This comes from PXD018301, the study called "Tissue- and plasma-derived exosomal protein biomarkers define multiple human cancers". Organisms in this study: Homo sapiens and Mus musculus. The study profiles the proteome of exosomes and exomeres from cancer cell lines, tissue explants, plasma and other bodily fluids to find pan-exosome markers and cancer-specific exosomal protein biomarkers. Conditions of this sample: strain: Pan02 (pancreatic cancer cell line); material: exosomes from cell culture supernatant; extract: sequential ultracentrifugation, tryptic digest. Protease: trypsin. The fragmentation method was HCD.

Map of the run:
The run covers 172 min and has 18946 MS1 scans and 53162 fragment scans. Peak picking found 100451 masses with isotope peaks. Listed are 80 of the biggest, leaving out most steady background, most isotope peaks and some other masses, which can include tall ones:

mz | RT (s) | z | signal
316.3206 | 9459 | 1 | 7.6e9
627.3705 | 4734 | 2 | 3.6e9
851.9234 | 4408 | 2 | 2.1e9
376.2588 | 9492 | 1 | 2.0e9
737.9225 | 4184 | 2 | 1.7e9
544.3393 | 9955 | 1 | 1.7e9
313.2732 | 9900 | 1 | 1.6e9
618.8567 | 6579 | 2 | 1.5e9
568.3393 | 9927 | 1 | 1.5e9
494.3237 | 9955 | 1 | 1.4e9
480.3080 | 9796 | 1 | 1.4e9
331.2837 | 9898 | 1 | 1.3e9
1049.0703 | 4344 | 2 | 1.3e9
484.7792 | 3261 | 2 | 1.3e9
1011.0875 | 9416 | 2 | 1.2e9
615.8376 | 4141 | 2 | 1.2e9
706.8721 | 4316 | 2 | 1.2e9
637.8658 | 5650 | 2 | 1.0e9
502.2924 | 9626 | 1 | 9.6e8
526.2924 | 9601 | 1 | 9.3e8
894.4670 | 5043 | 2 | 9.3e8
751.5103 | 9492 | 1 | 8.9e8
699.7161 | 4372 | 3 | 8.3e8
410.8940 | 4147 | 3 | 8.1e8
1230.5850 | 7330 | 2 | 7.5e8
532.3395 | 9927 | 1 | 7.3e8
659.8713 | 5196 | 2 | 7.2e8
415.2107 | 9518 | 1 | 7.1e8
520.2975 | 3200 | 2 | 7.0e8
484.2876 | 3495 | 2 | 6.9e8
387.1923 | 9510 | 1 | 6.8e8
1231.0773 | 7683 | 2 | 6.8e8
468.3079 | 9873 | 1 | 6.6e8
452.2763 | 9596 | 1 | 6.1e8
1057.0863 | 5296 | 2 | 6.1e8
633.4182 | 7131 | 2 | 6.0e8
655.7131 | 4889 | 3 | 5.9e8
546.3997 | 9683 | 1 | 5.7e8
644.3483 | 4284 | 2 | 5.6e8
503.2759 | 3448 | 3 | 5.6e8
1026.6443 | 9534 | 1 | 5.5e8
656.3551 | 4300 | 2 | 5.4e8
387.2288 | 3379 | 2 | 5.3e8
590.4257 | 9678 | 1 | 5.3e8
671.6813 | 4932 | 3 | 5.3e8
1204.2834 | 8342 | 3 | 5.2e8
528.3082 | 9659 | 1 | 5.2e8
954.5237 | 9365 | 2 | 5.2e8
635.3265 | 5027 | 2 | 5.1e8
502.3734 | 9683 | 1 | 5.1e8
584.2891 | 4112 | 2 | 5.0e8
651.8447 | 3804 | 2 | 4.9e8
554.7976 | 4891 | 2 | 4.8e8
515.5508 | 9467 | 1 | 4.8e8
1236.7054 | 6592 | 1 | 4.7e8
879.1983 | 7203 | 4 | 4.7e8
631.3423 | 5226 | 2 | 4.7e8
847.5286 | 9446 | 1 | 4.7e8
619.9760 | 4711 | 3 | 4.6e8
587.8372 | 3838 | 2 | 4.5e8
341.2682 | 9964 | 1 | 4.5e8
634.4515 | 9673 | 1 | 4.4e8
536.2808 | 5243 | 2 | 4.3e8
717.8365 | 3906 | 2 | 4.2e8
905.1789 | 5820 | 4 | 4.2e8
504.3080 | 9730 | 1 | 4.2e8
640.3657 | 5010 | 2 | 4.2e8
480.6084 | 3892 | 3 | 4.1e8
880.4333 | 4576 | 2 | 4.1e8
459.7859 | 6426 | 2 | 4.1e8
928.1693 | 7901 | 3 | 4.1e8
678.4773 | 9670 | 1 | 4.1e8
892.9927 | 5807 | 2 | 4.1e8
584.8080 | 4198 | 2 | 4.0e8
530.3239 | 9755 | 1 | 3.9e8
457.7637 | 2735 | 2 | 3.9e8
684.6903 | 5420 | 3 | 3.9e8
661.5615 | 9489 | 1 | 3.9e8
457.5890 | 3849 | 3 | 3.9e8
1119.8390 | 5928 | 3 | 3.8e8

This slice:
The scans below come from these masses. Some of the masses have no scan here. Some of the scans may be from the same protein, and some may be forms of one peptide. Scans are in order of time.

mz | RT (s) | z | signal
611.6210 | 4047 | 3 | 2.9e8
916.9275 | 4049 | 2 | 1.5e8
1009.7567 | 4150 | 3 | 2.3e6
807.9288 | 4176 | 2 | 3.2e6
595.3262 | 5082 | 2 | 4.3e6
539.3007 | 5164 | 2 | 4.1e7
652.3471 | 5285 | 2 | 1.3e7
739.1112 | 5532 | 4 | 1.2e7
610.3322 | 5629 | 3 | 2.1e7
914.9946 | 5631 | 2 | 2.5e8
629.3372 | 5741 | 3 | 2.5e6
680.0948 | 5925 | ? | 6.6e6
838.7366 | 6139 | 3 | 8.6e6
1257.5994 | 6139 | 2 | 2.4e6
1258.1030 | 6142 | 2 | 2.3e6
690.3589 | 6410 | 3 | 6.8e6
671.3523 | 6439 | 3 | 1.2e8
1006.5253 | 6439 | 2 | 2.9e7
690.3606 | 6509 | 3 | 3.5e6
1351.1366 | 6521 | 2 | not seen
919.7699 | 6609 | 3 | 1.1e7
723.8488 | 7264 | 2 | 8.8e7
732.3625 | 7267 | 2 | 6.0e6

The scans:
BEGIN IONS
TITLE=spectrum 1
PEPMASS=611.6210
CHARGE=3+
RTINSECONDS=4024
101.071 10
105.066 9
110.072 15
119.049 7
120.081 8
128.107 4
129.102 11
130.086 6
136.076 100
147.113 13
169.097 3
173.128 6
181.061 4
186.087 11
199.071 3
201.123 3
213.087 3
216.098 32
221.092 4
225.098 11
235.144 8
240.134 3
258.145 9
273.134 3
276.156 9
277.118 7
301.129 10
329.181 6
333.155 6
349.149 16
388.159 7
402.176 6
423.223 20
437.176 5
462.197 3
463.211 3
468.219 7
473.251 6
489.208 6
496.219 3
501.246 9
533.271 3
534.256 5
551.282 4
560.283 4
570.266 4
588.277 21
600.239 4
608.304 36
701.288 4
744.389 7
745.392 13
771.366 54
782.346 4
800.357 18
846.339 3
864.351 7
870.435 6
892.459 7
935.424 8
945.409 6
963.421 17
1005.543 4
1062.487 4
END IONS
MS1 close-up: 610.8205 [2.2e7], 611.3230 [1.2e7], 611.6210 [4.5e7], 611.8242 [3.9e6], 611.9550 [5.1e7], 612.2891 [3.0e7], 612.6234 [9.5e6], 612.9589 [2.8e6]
Ions assigned: imm(Q) (101.07); imm(H) (110.07); imm(F) (120.08); y1-18 (129.10); y1-17 (130.09); imm(Y) (136.08); y1 (147.11); a2 (173.13); internal GQ (186.09); b2 (201.12); internal PD (213.09); internal YG (221.09); internal HS (225.10); y2-18 (258.15); internal YH-28 (273.13); y2 (276.16); internal FE (277.12); internal YH (301.13); internal GQF (333.16); internal YGQ (349.15); internal YHS (388.16); internal TYH (402.18); y3 (423.22); internal HSPD (437.18); internal GQFE (462.20); a4 (473.25); internal TYHS (489.21); internal YGQF (496.22); b4 (501.25); y4-18 (533.27); y4-17 (534.26); y4 (551.28); a5 (560.28); b5-18 (570.27); b5 (588.28); y5 (608.30); y6 (771.37); b7-18 (782.35); b7 (800.36); y7 (870.44); a8 (935.42); b8-18 (945.41); b8 (963.42); b9 (1062.49)
Sequences that fit:
- VTYHSPDYVYGQFEK - 99%

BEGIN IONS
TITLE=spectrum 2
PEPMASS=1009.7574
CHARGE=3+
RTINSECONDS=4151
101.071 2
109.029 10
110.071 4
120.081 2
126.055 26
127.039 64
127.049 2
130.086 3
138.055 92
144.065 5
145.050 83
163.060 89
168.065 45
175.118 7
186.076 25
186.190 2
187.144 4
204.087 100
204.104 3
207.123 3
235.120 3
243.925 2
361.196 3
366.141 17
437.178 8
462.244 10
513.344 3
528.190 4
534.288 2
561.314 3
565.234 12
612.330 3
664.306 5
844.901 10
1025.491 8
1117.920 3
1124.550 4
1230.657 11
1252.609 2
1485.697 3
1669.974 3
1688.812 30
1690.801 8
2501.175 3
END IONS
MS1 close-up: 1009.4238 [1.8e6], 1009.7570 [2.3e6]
Ions assigned: -
Sequences that fit: no confident match

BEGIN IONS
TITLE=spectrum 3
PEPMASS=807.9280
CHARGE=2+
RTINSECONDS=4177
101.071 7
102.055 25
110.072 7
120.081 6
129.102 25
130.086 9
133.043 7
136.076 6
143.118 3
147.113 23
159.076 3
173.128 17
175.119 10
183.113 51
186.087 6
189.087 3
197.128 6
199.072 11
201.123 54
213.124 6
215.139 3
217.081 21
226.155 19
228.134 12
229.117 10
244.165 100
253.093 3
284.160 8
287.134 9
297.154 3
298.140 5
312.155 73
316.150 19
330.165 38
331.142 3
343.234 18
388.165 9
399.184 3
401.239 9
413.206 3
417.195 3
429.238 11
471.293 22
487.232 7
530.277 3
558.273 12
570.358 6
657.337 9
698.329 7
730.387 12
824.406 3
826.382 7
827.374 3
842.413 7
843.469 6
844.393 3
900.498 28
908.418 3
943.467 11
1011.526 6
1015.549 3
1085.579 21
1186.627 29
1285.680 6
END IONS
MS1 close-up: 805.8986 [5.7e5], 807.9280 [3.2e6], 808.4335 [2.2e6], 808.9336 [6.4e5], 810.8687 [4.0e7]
Ions assigned: imm(Q) (101.07); imm(E) (102.06); y1-18 (129.10); y1-17 (130.09); imm(C(cam)) (133.04); y1 (147.11); internal TG (159.08); a2 (173.13); b2-18 (183.11); internal GQ (186.09); internal SE-28 (189.09); internal VP (197.13); internal SE-18 (199.07); b2 (201.12); internal SE (217.08); y2-18 (226.16); internal VGA (228.13); internal EV (229.12); y2 (244.17); internal TGQ (287.13); internal SEV-18 (298.14); b3-18 (312.16); internal SEV (316.15); b3 (330.17); internal GLC(+57.02) (331.14); y3 (343.23); internal C(+57.02)VGA (388.17); a4 (401.24); internal SEVT (417.20); b4 (429.24); y5 (471.29); b5 (530.28); y6 (570.36); b7-17 (698.33); y7 (730.39); y8 (843.47); y9 (900.50); y10-17 (1011.53); y11 (1085.58); y12 (1186.63); y13 (1285.68)
Sequences that fit:
- LSEVTGQGLC(+57.02)VGAVPK - 99%

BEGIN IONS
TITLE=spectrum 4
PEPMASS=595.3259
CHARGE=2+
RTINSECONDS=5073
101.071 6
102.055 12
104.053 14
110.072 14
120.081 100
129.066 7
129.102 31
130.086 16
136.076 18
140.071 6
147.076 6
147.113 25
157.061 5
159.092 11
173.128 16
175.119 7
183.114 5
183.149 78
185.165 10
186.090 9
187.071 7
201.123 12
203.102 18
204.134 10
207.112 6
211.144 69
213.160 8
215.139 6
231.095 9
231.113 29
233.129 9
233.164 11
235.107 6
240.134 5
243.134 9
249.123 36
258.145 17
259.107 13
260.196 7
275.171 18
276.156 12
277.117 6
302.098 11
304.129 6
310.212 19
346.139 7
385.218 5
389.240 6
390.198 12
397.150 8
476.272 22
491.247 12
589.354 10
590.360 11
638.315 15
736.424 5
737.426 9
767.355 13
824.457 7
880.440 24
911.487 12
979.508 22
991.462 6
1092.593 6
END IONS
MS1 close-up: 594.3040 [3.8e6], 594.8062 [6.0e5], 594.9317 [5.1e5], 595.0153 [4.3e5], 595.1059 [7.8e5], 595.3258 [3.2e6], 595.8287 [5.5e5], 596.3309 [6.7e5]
Ions assigned: internal AG-28 (101.07); imm(E) (102.06); imm(F) (120.08); internal AG (129.07); y1-18 (129.10); y1-17 (130.09); y1 (147.11); a2 (183.15); internal LV-28 (185.17); internal DA (187.07); y2 (204.13); b2 (211.14); internal LV (213.16); internal LE-28 (215.14); internal FT-18 (231.11); internal LE (243.13); internal FT (249.12); y3-17 (258.15); internal EF-18 (259.11); y3 (275.17); internal EF (277.12); b3 (310.21); y4 (390.20); y5 (491.25); y6 (638.32); y7 (767.36); y8 (880.44); y9 (979.51); y10 (1092.59)
Sequences that fit:
- PLVLEFTDAGK - 99%

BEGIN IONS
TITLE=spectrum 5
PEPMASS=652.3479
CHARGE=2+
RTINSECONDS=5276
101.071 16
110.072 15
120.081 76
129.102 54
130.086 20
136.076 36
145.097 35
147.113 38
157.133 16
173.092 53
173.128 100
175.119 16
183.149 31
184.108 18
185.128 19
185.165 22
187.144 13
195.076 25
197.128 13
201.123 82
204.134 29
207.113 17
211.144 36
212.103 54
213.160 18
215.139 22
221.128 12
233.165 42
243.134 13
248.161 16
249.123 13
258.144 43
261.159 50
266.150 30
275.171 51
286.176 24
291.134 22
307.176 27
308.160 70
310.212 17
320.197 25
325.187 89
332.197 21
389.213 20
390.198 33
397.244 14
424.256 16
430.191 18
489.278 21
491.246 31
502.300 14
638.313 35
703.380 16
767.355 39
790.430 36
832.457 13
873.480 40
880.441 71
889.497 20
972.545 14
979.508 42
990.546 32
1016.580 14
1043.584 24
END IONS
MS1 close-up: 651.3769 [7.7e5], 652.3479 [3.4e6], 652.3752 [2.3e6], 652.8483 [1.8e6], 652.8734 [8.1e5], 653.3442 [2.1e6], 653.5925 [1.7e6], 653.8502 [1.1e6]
Against scan 4, the neutral mass is about 114.04 Da heavier. Shared peaks include scan 4's y2, y3, y4, y5, y6, y7, y8 and y9. Moved by the same mass: that scan's b2 to 325.19 (b3 here), b3 to 424.26 (b4 here).
Ions assigned: imm(F) (120.08); y1-18 (129.10); y1-17 (130.09); y1 (147.11); internal PL-28 (183.15); a2 (184.11); internal LV-28 (185.17); b2-17 (195.08); y2 (204.13); internal PL (211.14); b2 (212.10); internal LV (213.16); internal LE-28 (215.14); internal FT-28 (221.13); internal LE (243.13); internal FT (249.12); y3-17 (258.14); y3 (275.17); b3-18 (307.18); b3-17 (308.16); internal PLV (310.21); b3 (325.19); y4 (390.20); b4 (424.26); y5 (491.25); y6 (638.31); y7 (767.36); y8 (880.44); y9 (979.51)
Sequences that fit:
- NPLVLEFTDAGK - 99%

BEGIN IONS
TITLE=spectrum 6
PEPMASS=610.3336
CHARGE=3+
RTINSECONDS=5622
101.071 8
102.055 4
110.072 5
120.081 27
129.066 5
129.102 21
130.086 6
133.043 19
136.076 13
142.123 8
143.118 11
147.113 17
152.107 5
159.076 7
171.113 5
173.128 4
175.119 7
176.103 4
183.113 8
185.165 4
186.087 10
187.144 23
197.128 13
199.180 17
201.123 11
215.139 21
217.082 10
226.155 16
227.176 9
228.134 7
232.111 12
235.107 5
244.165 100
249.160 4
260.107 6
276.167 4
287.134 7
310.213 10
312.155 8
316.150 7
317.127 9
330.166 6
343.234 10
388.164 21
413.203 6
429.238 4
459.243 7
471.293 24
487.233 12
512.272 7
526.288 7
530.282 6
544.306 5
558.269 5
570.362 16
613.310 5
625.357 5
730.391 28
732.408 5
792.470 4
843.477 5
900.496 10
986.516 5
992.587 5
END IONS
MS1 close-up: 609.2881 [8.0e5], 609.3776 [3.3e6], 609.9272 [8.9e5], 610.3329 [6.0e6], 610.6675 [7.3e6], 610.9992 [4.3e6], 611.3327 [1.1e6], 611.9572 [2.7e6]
Compared with scan 3, this peptide measures about 214.14 Da heavier. Recurring here: that scan's y1, y2, y3, y5, y6, y7, y8 and y9.
Ions assigned: imm(Q) (101.07); imm(E) (102.06); internal GA (129.07); y1-18 (129.10); y1-17 (130.09); imm(C(cam)) (133.04); internal GL-28 (143.12); y1 (147.11); internal TG (159.08); internal GL (171.11); internal LS-28 (173.13); internal LS-18 (183.11); internal GQ (186.09); a2 (187.14); b2-18 (197.13); internal LS (201.12); b2 (215.14); internal SE (217.08); y2-18 (226.16); internal VGA (228.13); internal C(+57.02)V-28 (232.11); y2 (244.17); internal C(+57.02)V (260.11); internal TGQ (287.13); b3-18 (310.21); internal LSE-18 (312.16); internal SEV (316.15); internal C(+57.02)VG (317.13); internal LSE (330.17); y3 (343.23); internal C(+57.02)VGA (388.16); y5 (471.29); b5-18 (526.29); y6 (570.36); b6-18 (625.36); y7 (730.39); y8 (843.48); y9 (900.50); b10 (986.52)
Sequences that fit:
- LTLSEVTGQGLC(+57.02)VGAVPK - 99%

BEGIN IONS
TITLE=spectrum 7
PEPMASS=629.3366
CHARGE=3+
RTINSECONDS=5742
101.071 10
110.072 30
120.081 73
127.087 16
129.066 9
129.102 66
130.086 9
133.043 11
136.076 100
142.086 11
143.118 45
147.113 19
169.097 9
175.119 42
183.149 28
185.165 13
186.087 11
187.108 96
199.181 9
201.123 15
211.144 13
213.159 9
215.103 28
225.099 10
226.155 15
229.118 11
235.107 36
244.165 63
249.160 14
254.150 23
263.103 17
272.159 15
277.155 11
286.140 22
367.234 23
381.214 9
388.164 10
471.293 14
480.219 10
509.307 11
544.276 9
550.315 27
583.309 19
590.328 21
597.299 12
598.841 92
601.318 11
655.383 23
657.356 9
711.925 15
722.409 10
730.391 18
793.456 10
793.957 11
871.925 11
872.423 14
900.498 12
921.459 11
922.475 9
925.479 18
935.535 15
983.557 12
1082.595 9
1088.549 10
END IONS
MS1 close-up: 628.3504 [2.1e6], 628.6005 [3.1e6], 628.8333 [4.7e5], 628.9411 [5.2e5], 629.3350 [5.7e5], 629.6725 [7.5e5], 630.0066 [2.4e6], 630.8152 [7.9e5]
Ions assigned: imm(Q) (101.07); y1-18 (129.10); y1-17 (130.09); imm(C(cam)) (133.04); a1 (143.12); y1 (147.11); y2-18 (226.16); y2 (244.17); b2-18 (254.15); b2 (272.16); b3-18 (367.23); y5 (471.29); b5-18 (583.31); b5 (601.32); y7 (730.39); y9 (900.50)
Sequences that fit:
- (+57.02)-LTLSEVTGQGLC(+57.02)VGAVPK - 40%

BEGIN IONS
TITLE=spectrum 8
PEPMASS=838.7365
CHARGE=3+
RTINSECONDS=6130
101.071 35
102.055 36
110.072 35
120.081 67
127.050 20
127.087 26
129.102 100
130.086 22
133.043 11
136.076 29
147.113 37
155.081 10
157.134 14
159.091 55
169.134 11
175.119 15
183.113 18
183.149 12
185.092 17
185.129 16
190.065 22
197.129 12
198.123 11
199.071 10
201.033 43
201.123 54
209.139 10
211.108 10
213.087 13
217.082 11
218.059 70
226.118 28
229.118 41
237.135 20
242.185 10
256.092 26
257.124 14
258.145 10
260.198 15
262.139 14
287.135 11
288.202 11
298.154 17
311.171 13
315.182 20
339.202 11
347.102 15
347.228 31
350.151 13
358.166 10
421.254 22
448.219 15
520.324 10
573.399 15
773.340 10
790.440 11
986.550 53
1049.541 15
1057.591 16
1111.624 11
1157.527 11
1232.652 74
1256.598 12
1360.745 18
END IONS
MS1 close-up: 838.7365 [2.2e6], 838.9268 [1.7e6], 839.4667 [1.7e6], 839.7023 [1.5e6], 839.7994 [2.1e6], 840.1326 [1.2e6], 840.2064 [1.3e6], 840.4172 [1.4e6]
Ions assigned: imm(Q) (101.07); imm(E) (102.06); y1-18 (129.10); y1-17 (130.09); imm(C(cam)) (133.04); imm(Y) (136.08); y1 (147.11); imm(W) (159.09); a2 (190.07); b2 (218.06); y2-18 (242.19); internal GQA (257.12); y2 (260.20); internal TGQ (287.14); b3 (347.10); y3 (347.23); y5 (573.40); y11 (1232.65); y12 (1360.75)
Sequences that fit:
- GC(+57.02)ETTGQAYWKPSSSWDLISLK - 90%

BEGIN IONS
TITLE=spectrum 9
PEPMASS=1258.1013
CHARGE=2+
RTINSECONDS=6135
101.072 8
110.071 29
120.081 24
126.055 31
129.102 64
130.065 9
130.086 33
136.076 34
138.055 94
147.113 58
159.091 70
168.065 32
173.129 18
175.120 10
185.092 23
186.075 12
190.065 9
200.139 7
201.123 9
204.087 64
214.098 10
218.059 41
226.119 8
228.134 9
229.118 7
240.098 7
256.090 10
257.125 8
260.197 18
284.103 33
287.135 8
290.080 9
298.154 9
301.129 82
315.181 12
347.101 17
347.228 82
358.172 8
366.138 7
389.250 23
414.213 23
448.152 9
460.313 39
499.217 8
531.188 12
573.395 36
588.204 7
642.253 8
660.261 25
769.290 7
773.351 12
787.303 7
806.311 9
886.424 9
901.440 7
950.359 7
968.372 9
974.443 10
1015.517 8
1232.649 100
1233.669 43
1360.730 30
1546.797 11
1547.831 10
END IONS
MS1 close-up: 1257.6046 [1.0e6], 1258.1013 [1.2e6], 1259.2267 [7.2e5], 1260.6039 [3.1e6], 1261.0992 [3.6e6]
Ions assigned: imm(Q) (101.07); y1-18 (129.10); y1-17 (130.09); imm(Y) (136.08); y1 (147.11); imm(W) (159.09); internal IS-28 (173.13); internal PS (185.09); a2 (190.07); internal IS (201.12); b2 (218.06); internal DL (229.12); internal GQA (257.13); y2 (260.20); internal TGQ (287.14); internal C(+57.02)E (290.08); internal WK (315.18); b3 (347.10); y3 (347.23); internal TGQA (358.17); b4 (448.15); y4 (460.31); b5-18 (531.19); y5 (573.40); b6-18 (588.20); internal PSSSWD (660.26); b8-18 (787.30); b9-18 (950.36); b9 (968.37); y11 (1232.65); y12 (1360.73)
Sequences that fit:
- GC(+57.02)ETTGQAYWKPSSSWDLISLK as its M+1 isotope - 99%

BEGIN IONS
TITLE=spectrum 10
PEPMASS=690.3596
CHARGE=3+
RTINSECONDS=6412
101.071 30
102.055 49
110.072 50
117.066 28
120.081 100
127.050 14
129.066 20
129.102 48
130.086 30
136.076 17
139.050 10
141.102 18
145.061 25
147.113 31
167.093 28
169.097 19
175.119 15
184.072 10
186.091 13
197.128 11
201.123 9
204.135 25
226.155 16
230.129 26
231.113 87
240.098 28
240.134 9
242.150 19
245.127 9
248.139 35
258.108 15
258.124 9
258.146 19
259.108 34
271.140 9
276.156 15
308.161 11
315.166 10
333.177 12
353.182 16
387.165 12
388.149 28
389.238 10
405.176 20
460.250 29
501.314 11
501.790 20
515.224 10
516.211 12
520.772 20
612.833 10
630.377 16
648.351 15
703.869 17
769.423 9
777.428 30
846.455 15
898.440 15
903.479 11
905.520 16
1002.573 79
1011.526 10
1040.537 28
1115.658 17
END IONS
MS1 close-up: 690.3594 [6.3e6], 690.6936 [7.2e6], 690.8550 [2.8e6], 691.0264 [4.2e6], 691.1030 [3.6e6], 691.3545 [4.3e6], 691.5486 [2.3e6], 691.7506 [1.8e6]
Ions assigned: a1 (101.07); imm(E) (102.06); imm(H) (110.07); imm(F) (120.08); internal GA (129.07); y1-18 (129.10); y1-17 (130.09); y1 (147.11); internal EQ-18 (240.10); internal QL (242.15); a2 (248.14); internal EQ (258.11); b2-18 (258.12); y2-18 (258.15); b2-17 (259.11); internal QAA (271.14); y2 (276.16); b3-18 (387.17); b3-17 (388.15); y3 (389.24); b3 (405.18); b4-18 (515.22); b4-17 (516.21); y9^2 (520.77); y11^2 (612.83); y6 (630.38); y12^2 (648.35); y13-17^2 (703.87); y8 (846.46); b8-18 (898.44); b9-18 (1011.53); y9 (1040.54)
Sequences that fit:
- QFEQLQAAIH(+57.02)TDLGALEK - 30%
- QFEQLQAAIHTD(+57.02)LGALEK - 10%
Positional isomers that this scan does not fully resolve.

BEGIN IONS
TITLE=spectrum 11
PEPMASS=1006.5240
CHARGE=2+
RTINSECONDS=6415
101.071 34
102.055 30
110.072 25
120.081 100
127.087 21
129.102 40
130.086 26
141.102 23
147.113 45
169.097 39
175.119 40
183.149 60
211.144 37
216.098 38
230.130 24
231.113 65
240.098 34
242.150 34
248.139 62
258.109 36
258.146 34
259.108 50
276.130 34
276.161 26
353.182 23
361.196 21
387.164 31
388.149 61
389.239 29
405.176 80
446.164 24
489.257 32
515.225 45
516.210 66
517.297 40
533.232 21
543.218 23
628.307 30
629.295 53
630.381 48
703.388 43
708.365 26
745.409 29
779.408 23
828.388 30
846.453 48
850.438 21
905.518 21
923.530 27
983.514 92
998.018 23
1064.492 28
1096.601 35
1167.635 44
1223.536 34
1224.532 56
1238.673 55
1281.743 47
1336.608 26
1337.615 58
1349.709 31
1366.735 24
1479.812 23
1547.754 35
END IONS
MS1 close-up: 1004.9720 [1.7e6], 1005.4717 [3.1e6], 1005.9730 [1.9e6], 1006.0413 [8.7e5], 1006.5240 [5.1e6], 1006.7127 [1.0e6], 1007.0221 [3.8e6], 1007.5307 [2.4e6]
Ions assigned: a1 (101.07); imm(E) (102.06); imm(H) (110.07); imm(F) (120.08); y1-18 (129.10); y1-17 (130.09); y1 (147.11); internal EQ-18 (240.10); internal QL (242.15); a2 (248.14); internal EQ (258.11); y2-18 (258.15); b2-17 (259.11); b3-18 (387.16); b3-17 (388.15); y3 (389.24); b3 (405.18); b4-18 (515.23); b4-17 (516.21); y5 (517.30); b4 (533.23); b5-18 (628.31); b5-17 (629.30); y6 (630.38); y7 (745.41); b7-17 (828.39); y8 (846.45); y9 (983.51); precursor-17^2 (998.02); y10 (1096.60); y11 (1167.64); y12 (1238.67); y13-17 (1349.71); y13 (1366.74); y14 (1479.81)
Sequences that fit:
- QFEQLQAAIHTDLGALEK - 99%
Probably mixed in: FSNNPILC(+57.02)NMDTIQWR (2+), giving y1 (175.12); y2 (361.20); y3 (489.26); y5 (703.39); y9 (1223.54); y10 (1336.61)

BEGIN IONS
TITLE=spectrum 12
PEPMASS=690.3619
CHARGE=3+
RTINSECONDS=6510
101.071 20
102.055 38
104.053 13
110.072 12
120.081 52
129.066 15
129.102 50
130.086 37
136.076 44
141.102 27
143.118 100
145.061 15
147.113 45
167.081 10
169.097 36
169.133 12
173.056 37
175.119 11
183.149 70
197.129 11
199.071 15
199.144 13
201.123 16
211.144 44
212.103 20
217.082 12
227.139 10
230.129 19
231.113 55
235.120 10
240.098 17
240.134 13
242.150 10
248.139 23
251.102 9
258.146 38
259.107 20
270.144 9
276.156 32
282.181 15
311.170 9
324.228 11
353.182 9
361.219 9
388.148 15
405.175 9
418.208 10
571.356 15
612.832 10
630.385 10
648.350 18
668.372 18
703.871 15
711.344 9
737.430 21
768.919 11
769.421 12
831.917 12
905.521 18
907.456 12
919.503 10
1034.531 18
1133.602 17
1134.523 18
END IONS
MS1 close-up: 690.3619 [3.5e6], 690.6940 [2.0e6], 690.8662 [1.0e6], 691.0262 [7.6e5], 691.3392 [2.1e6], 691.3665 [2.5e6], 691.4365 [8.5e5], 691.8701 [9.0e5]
Ions assigned: a1 (101.07); imm(E) (102.06); imm(H) (110.07); imm(F) (120.08); y1-18 (129.10); y1-17 (130.09); y1 (147.11); internal LGA (242.15); a2 (248.14); y2-18 (258.15); b2-17 (259.11); y2 (276.16); b3-17 (388.15); b3 (405.18); y11^2 (612.83); y6 (630.39); y12^2 (648.35); y13-17^2 (703.87); b12-18^2 (711.34); y14^2 (768.92); y14^2 13C (769.42); b15-18^2 (831.92)
Sequences that fit:
- QFEQLQAAIH(+57.02)TDLGALEK - 25%
- QFEQLQAAIHTD(+57.02)LGALEK - 10%
Positional isomers that this scan does not fully resolve.

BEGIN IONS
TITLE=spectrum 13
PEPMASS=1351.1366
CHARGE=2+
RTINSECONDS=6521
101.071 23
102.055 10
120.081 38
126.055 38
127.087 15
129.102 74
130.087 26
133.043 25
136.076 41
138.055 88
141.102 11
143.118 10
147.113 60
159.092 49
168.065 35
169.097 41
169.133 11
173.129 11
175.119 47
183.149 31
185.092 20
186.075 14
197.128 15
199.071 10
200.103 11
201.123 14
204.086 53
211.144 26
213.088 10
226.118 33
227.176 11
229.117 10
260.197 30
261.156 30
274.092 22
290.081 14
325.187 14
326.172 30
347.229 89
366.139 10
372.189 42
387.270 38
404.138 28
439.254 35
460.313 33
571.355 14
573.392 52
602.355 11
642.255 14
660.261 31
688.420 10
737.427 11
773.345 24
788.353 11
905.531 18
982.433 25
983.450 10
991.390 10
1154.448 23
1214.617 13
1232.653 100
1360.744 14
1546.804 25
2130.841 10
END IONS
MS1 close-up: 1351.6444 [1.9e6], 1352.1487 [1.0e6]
Ions assigned: imm(Q) (101.07); imm(E) (102.06); y1-18 (129.10); y1-17 (130.09); imm(C(cam)) (133.04); imm(Y) (136.08); y1 (147.11); imm(W) (159.09); y2 (260.20); y3 (347.23); b3 (404.14); y4 (460.31); y5 (573.39); internal PSSSWD (660.26); y6 (688.42); b9 (991.39); b10 (1154.45); y11 (1232.65); y12 (1360.74); y13 (1546.80)
Sequences that fit:
- WGC(+57.02)ETTGQAYWKPSSSWDLISLK as its M+1 isotope - 99%

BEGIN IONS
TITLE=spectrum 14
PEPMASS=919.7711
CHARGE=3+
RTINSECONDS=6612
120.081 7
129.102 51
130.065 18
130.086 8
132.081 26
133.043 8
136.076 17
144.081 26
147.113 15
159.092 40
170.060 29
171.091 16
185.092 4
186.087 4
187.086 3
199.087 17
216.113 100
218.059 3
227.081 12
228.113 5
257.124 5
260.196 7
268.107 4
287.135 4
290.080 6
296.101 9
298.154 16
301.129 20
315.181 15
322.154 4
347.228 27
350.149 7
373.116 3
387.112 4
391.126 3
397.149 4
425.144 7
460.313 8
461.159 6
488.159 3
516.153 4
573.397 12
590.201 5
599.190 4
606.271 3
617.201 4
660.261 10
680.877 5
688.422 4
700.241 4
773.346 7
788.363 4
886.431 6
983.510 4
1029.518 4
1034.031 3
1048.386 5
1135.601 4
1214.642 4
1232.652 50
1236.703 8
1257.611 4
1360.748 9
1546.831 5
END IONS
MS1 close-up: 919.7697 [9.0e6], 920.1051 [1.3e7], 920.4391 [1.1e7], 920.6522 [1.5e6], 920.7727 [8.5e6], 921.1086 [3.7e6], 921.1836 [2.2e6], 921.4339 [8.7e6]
Relative to scan 8, this peptide measures about 243.10 Da heavier. Recurring here: that scan's y1, y2, y3, y5, y11 and y12. Shifted by that mass: that scan's b2 to 461.16 (b3 here), b3 to 590.20 (b4 here).
Ions assigned: y1-18 (129.10); y1-17 (130.09); imm(C(cam)) (133.04); imm(Y) (136.08); y1 (147.11); imm(W) (159.09); internal PS (185.09); internal GQ (186.09); a1 (216.11); internal GC(+57.02) (218.06); internal GQA (257.12); y2 (260.20); internal TGQ (287.14); internal C(+57.02)E (290.08); b2 (301.13); internal WK (315.18); internal YW-28 (322.15); y3 (347.23); internal YW (350.15); internal C(+57.02)ET-18 (373.12); internal C(+57.02)ET (391.13); y4 (460.31); b3 (461.16); y5 (573.40); b4 (590.20); internal PSSSWD (660.26); y12^2 (680.88); y6 (688.42); y17^2 (983.51); y18^2 (1034.03); y10 (1135.60); y11-18 (1214.64); y11 (1232.65); y22^2 (1257.61); y12 (1360.75); y13 (1546.83)
Sequences that fit:
- (+57.02)-WGC(+57.02)ETTGQAYWKPSSSWDLISLK - 75%
- WGC(+57.02)E(+57.02)TTGQAYWKPSSSWDLISLK - 5%
Positional isomers that this scan does not fully resolve.

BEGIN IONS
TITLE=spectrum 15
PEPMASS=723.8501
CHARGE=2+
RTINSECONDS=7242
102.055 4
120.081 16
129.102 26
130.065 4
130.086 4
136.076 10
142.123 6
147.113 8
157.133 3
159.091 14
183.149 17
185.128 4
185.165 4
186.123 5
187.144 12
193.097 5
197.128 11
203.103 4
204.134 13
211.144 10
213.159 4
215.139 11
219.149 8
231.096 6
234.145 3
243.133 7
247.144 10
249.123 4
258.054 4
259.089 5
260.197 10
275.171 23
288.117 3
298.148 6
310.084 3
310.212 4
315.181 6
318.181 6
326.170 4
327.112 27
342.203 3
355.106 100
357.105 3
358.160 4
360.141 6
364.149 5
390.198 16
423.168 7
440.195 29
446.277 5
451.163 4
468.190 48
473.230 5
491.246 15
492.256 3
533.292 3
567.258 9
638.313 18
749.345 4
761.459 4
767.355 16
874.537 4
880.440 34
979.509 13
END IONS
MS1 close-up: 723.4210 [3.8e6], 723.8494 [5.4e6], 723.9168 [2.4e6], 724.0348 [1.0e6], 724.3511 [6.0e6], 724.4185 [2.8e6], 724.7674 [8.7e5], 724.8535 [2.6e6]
Compared with scan 5, the neutral mass is about 143.00 Da heavier. Shared peaks include that scan's y2, y3, y4, y5, y6, y7, y8 and y9. Moved by the same mass: scan 5's b2 to 355.11 (b3 here), b3 to 468.19 (b4 here), b4 to 567.26 (b5 here).
Ions assigned: imm(E) (102.06); imm(F) (120.08); y1-18 (129.10); y1-17 (130.09); y1 (147.11); internal PL-28 (183.15); internal LV-28 (185.17); y2-18 (186.12); y2 (204.13); internal PL (211.14); internal LV (213.16); internal LE-28 (215.14); internal LE (243.13); internal FT (249.12); b2 (258.05); y3 (275.17); internal TDA (288.12); internal PLV (310.21); a3 (327.11); internal VLE (342.20); b3 (355.11); internal FTD (364.15); y4 (390.20); a4 (440.20); b4-17 (451.16); b4 (468.19); y5-18 (473.23); y5 (491.25); b5 (567.26); y6 (638.31); y7-18 (749.35); y7 (767.36); y8 (880.44); y9 (979.51)
Sequences that fit:
- C(+57.02)N(-17.03)PLVLEFTDAGK - 75%

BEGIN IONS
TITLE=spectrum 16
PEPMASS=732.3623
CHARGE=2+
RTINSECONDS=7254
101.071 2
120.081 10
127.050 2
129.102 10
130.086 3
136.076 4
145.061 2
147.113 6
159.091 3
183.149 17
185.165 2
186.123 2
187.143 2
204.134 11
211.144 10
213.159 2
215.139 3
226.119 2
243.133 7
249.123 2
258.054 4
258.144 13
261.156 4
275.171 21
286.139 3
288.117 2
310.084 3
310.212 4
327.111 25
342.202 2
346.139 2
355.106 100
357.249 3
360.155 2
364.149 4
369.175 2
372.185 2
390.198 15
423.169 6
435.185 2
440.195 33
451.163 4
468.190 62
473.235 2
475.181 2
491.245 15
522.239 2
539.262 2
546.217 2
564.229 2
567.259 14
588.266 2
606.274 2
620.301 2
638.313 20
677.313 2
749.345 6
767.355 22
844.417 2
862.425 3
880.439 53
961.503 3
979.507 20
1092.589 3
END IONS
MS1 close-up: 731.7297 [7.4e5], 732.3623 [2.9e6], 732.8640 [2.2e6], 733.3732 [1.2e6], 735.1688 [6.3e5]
Relative to scan 5, this peptide measures about 160.03 Da heavier. The peaks in common include scan 5's y2, y3, y4, y5, y6, y7, y8 and y9.
Ions assigned: imm(F) (120.08); y1-18 (129.10); y1-17 (130.09); y1 (147.11); internal PL-28 (183.15); internal LV-28 (185.17); y2-18 (186.12); y2 (204.13); internal PL (211.14); internal LV (213.16); internal LE-28 (215.14); internal LE (243.13); internal FT (249.12); b2-17 (258.05); y3-17 (258.14); y3 (275.17); internal TDA (288.12); internal PLV (310.21); internal VLE (342.20); internal FTD-18 (346.14); b3-17 (355.11); internal FTD (364.15); y4-18 (372.19); y4 (390.20); internal FTDA (435.19); b4-17 (468.19); y5-18 (473.24); y5 (491.25); b5-17 (567.26); y6-18 (620.30); y6 (638.31); y7-18 (749.35); y7 (767.36); y8-18 (862.43); y8 (880.44); y9-18 (961.50); y9 (979.51); y10 (1092.59)
Sequences that fit:
- C(+57.02)NPLVLEFTDAGK - 99%

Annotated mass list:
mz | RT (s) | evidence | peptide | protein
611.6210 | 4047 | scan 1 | VTYHSPDYVYGQFEK | a variant or close relative of MLV-related proviral Env polyprotein (P10404)
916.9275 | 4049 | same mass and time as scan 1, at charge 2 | VTYHSPDYVYGQFEK | a variant or close relative of MLV-related proviral Env polyprotein (P10404)
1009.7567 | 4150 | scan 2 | not assigned | -
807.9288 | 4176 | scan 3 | LSEVTGQGLC(+57.02)VGAVPK | MLV-related proviral Env polyprotein (P10404)
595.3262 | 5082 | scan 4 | PLVLEFTDAGK | MLV-related proviral Env polyprotein (P10404)
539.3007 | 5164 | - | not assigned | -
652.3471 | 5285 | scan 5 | NPLVLEFTDAGK | MLV-related proviral Env polyprotein (P10404)
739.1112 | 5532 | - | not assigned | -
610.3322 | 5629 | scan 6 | LTLSEVTGQGLC(+57.02)VGAVPK | MLV-related proviral Env polyprotein (P10404)
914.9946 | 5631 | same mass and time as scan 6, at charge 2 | LTLSEVTGQGLC(+57.02)VGAVPK | MLV-related proviral Env polyprotein (P10404)
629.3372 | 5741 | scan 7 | (+57.02)-LTLSEVTGQGLC(+57.02)VGAVPK (only a guess) | MLV-related proviral Env polyprotein (P10404), if the peptide is right
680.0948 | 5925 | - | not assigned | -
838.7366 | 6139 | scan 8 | GC(+57.02)ETTGQAYWKPSSSWDLISLK | MLV-related proviral Env polyprotein (P10404)
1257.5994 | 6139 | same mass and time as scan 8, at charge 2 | GC(+57.02)ETTGQAYWKPSSSWDLISLK | MLV-related proviral Env polyprotein (P10404)
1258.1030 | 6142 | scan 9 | GC(+57.02)ETTGQAYWKPSSSWDLISLK as its M+1 isotope | MLV-related proviral Env polyprotein (P10404)
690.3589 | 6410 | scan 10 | QFEQLQAAIH(+57.02)TDLGALEK (only a guess) | MLV-related proviral Env polyprotein (P10404), if the peptide is right
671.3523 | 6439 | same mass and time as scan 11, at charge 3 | QFEQLQAAIHTDLGALEK | MLV-related proviral Env polyprotein (P10404)
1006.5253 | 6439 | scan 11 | QFEQLQAAIHTDLGALEK | MLV-related proviral Env polyprotein (P10404)
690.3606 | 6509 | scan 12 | QFEQLQAAIH(+57.02)TDLGALEK (only a guess) | MLV-related proviral Env polyprotein (P10404), if the peptide is right
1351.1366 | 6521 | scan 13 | WGC(+57.02)ETTGQAYWKPSSSWDLISLK as its M+1 isotope | MLV-related proviral Env polyprotein (P10404)
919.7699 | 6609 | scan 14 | (+57.02)-WGC(+57.02)ETTGQAYWKPSSSWDLISLK (uncertain) | MLV-related proviral Env polyprotein (P10404), if the peptide is right
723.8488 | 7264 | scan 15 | C(+57.02)N(-17.03)PLVLEFTDAGK (uncertain) | MLV-related proviral Env polyprotein (P10404), if the peptide is right
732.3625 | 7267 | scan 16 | C(+57.02)NPLVLEFTDAGK | MLV-related proviral Env polyprotein (P10404)

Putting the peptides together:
- Scans 1, 3, 4, 5, 6, 8, 9, 11, 13 and 16: 9 peptides of MLV-related proviral Env polyprotein (P10404) or of its close relatives. Scans 7, 10, 12, 14 and 15 may belong here too.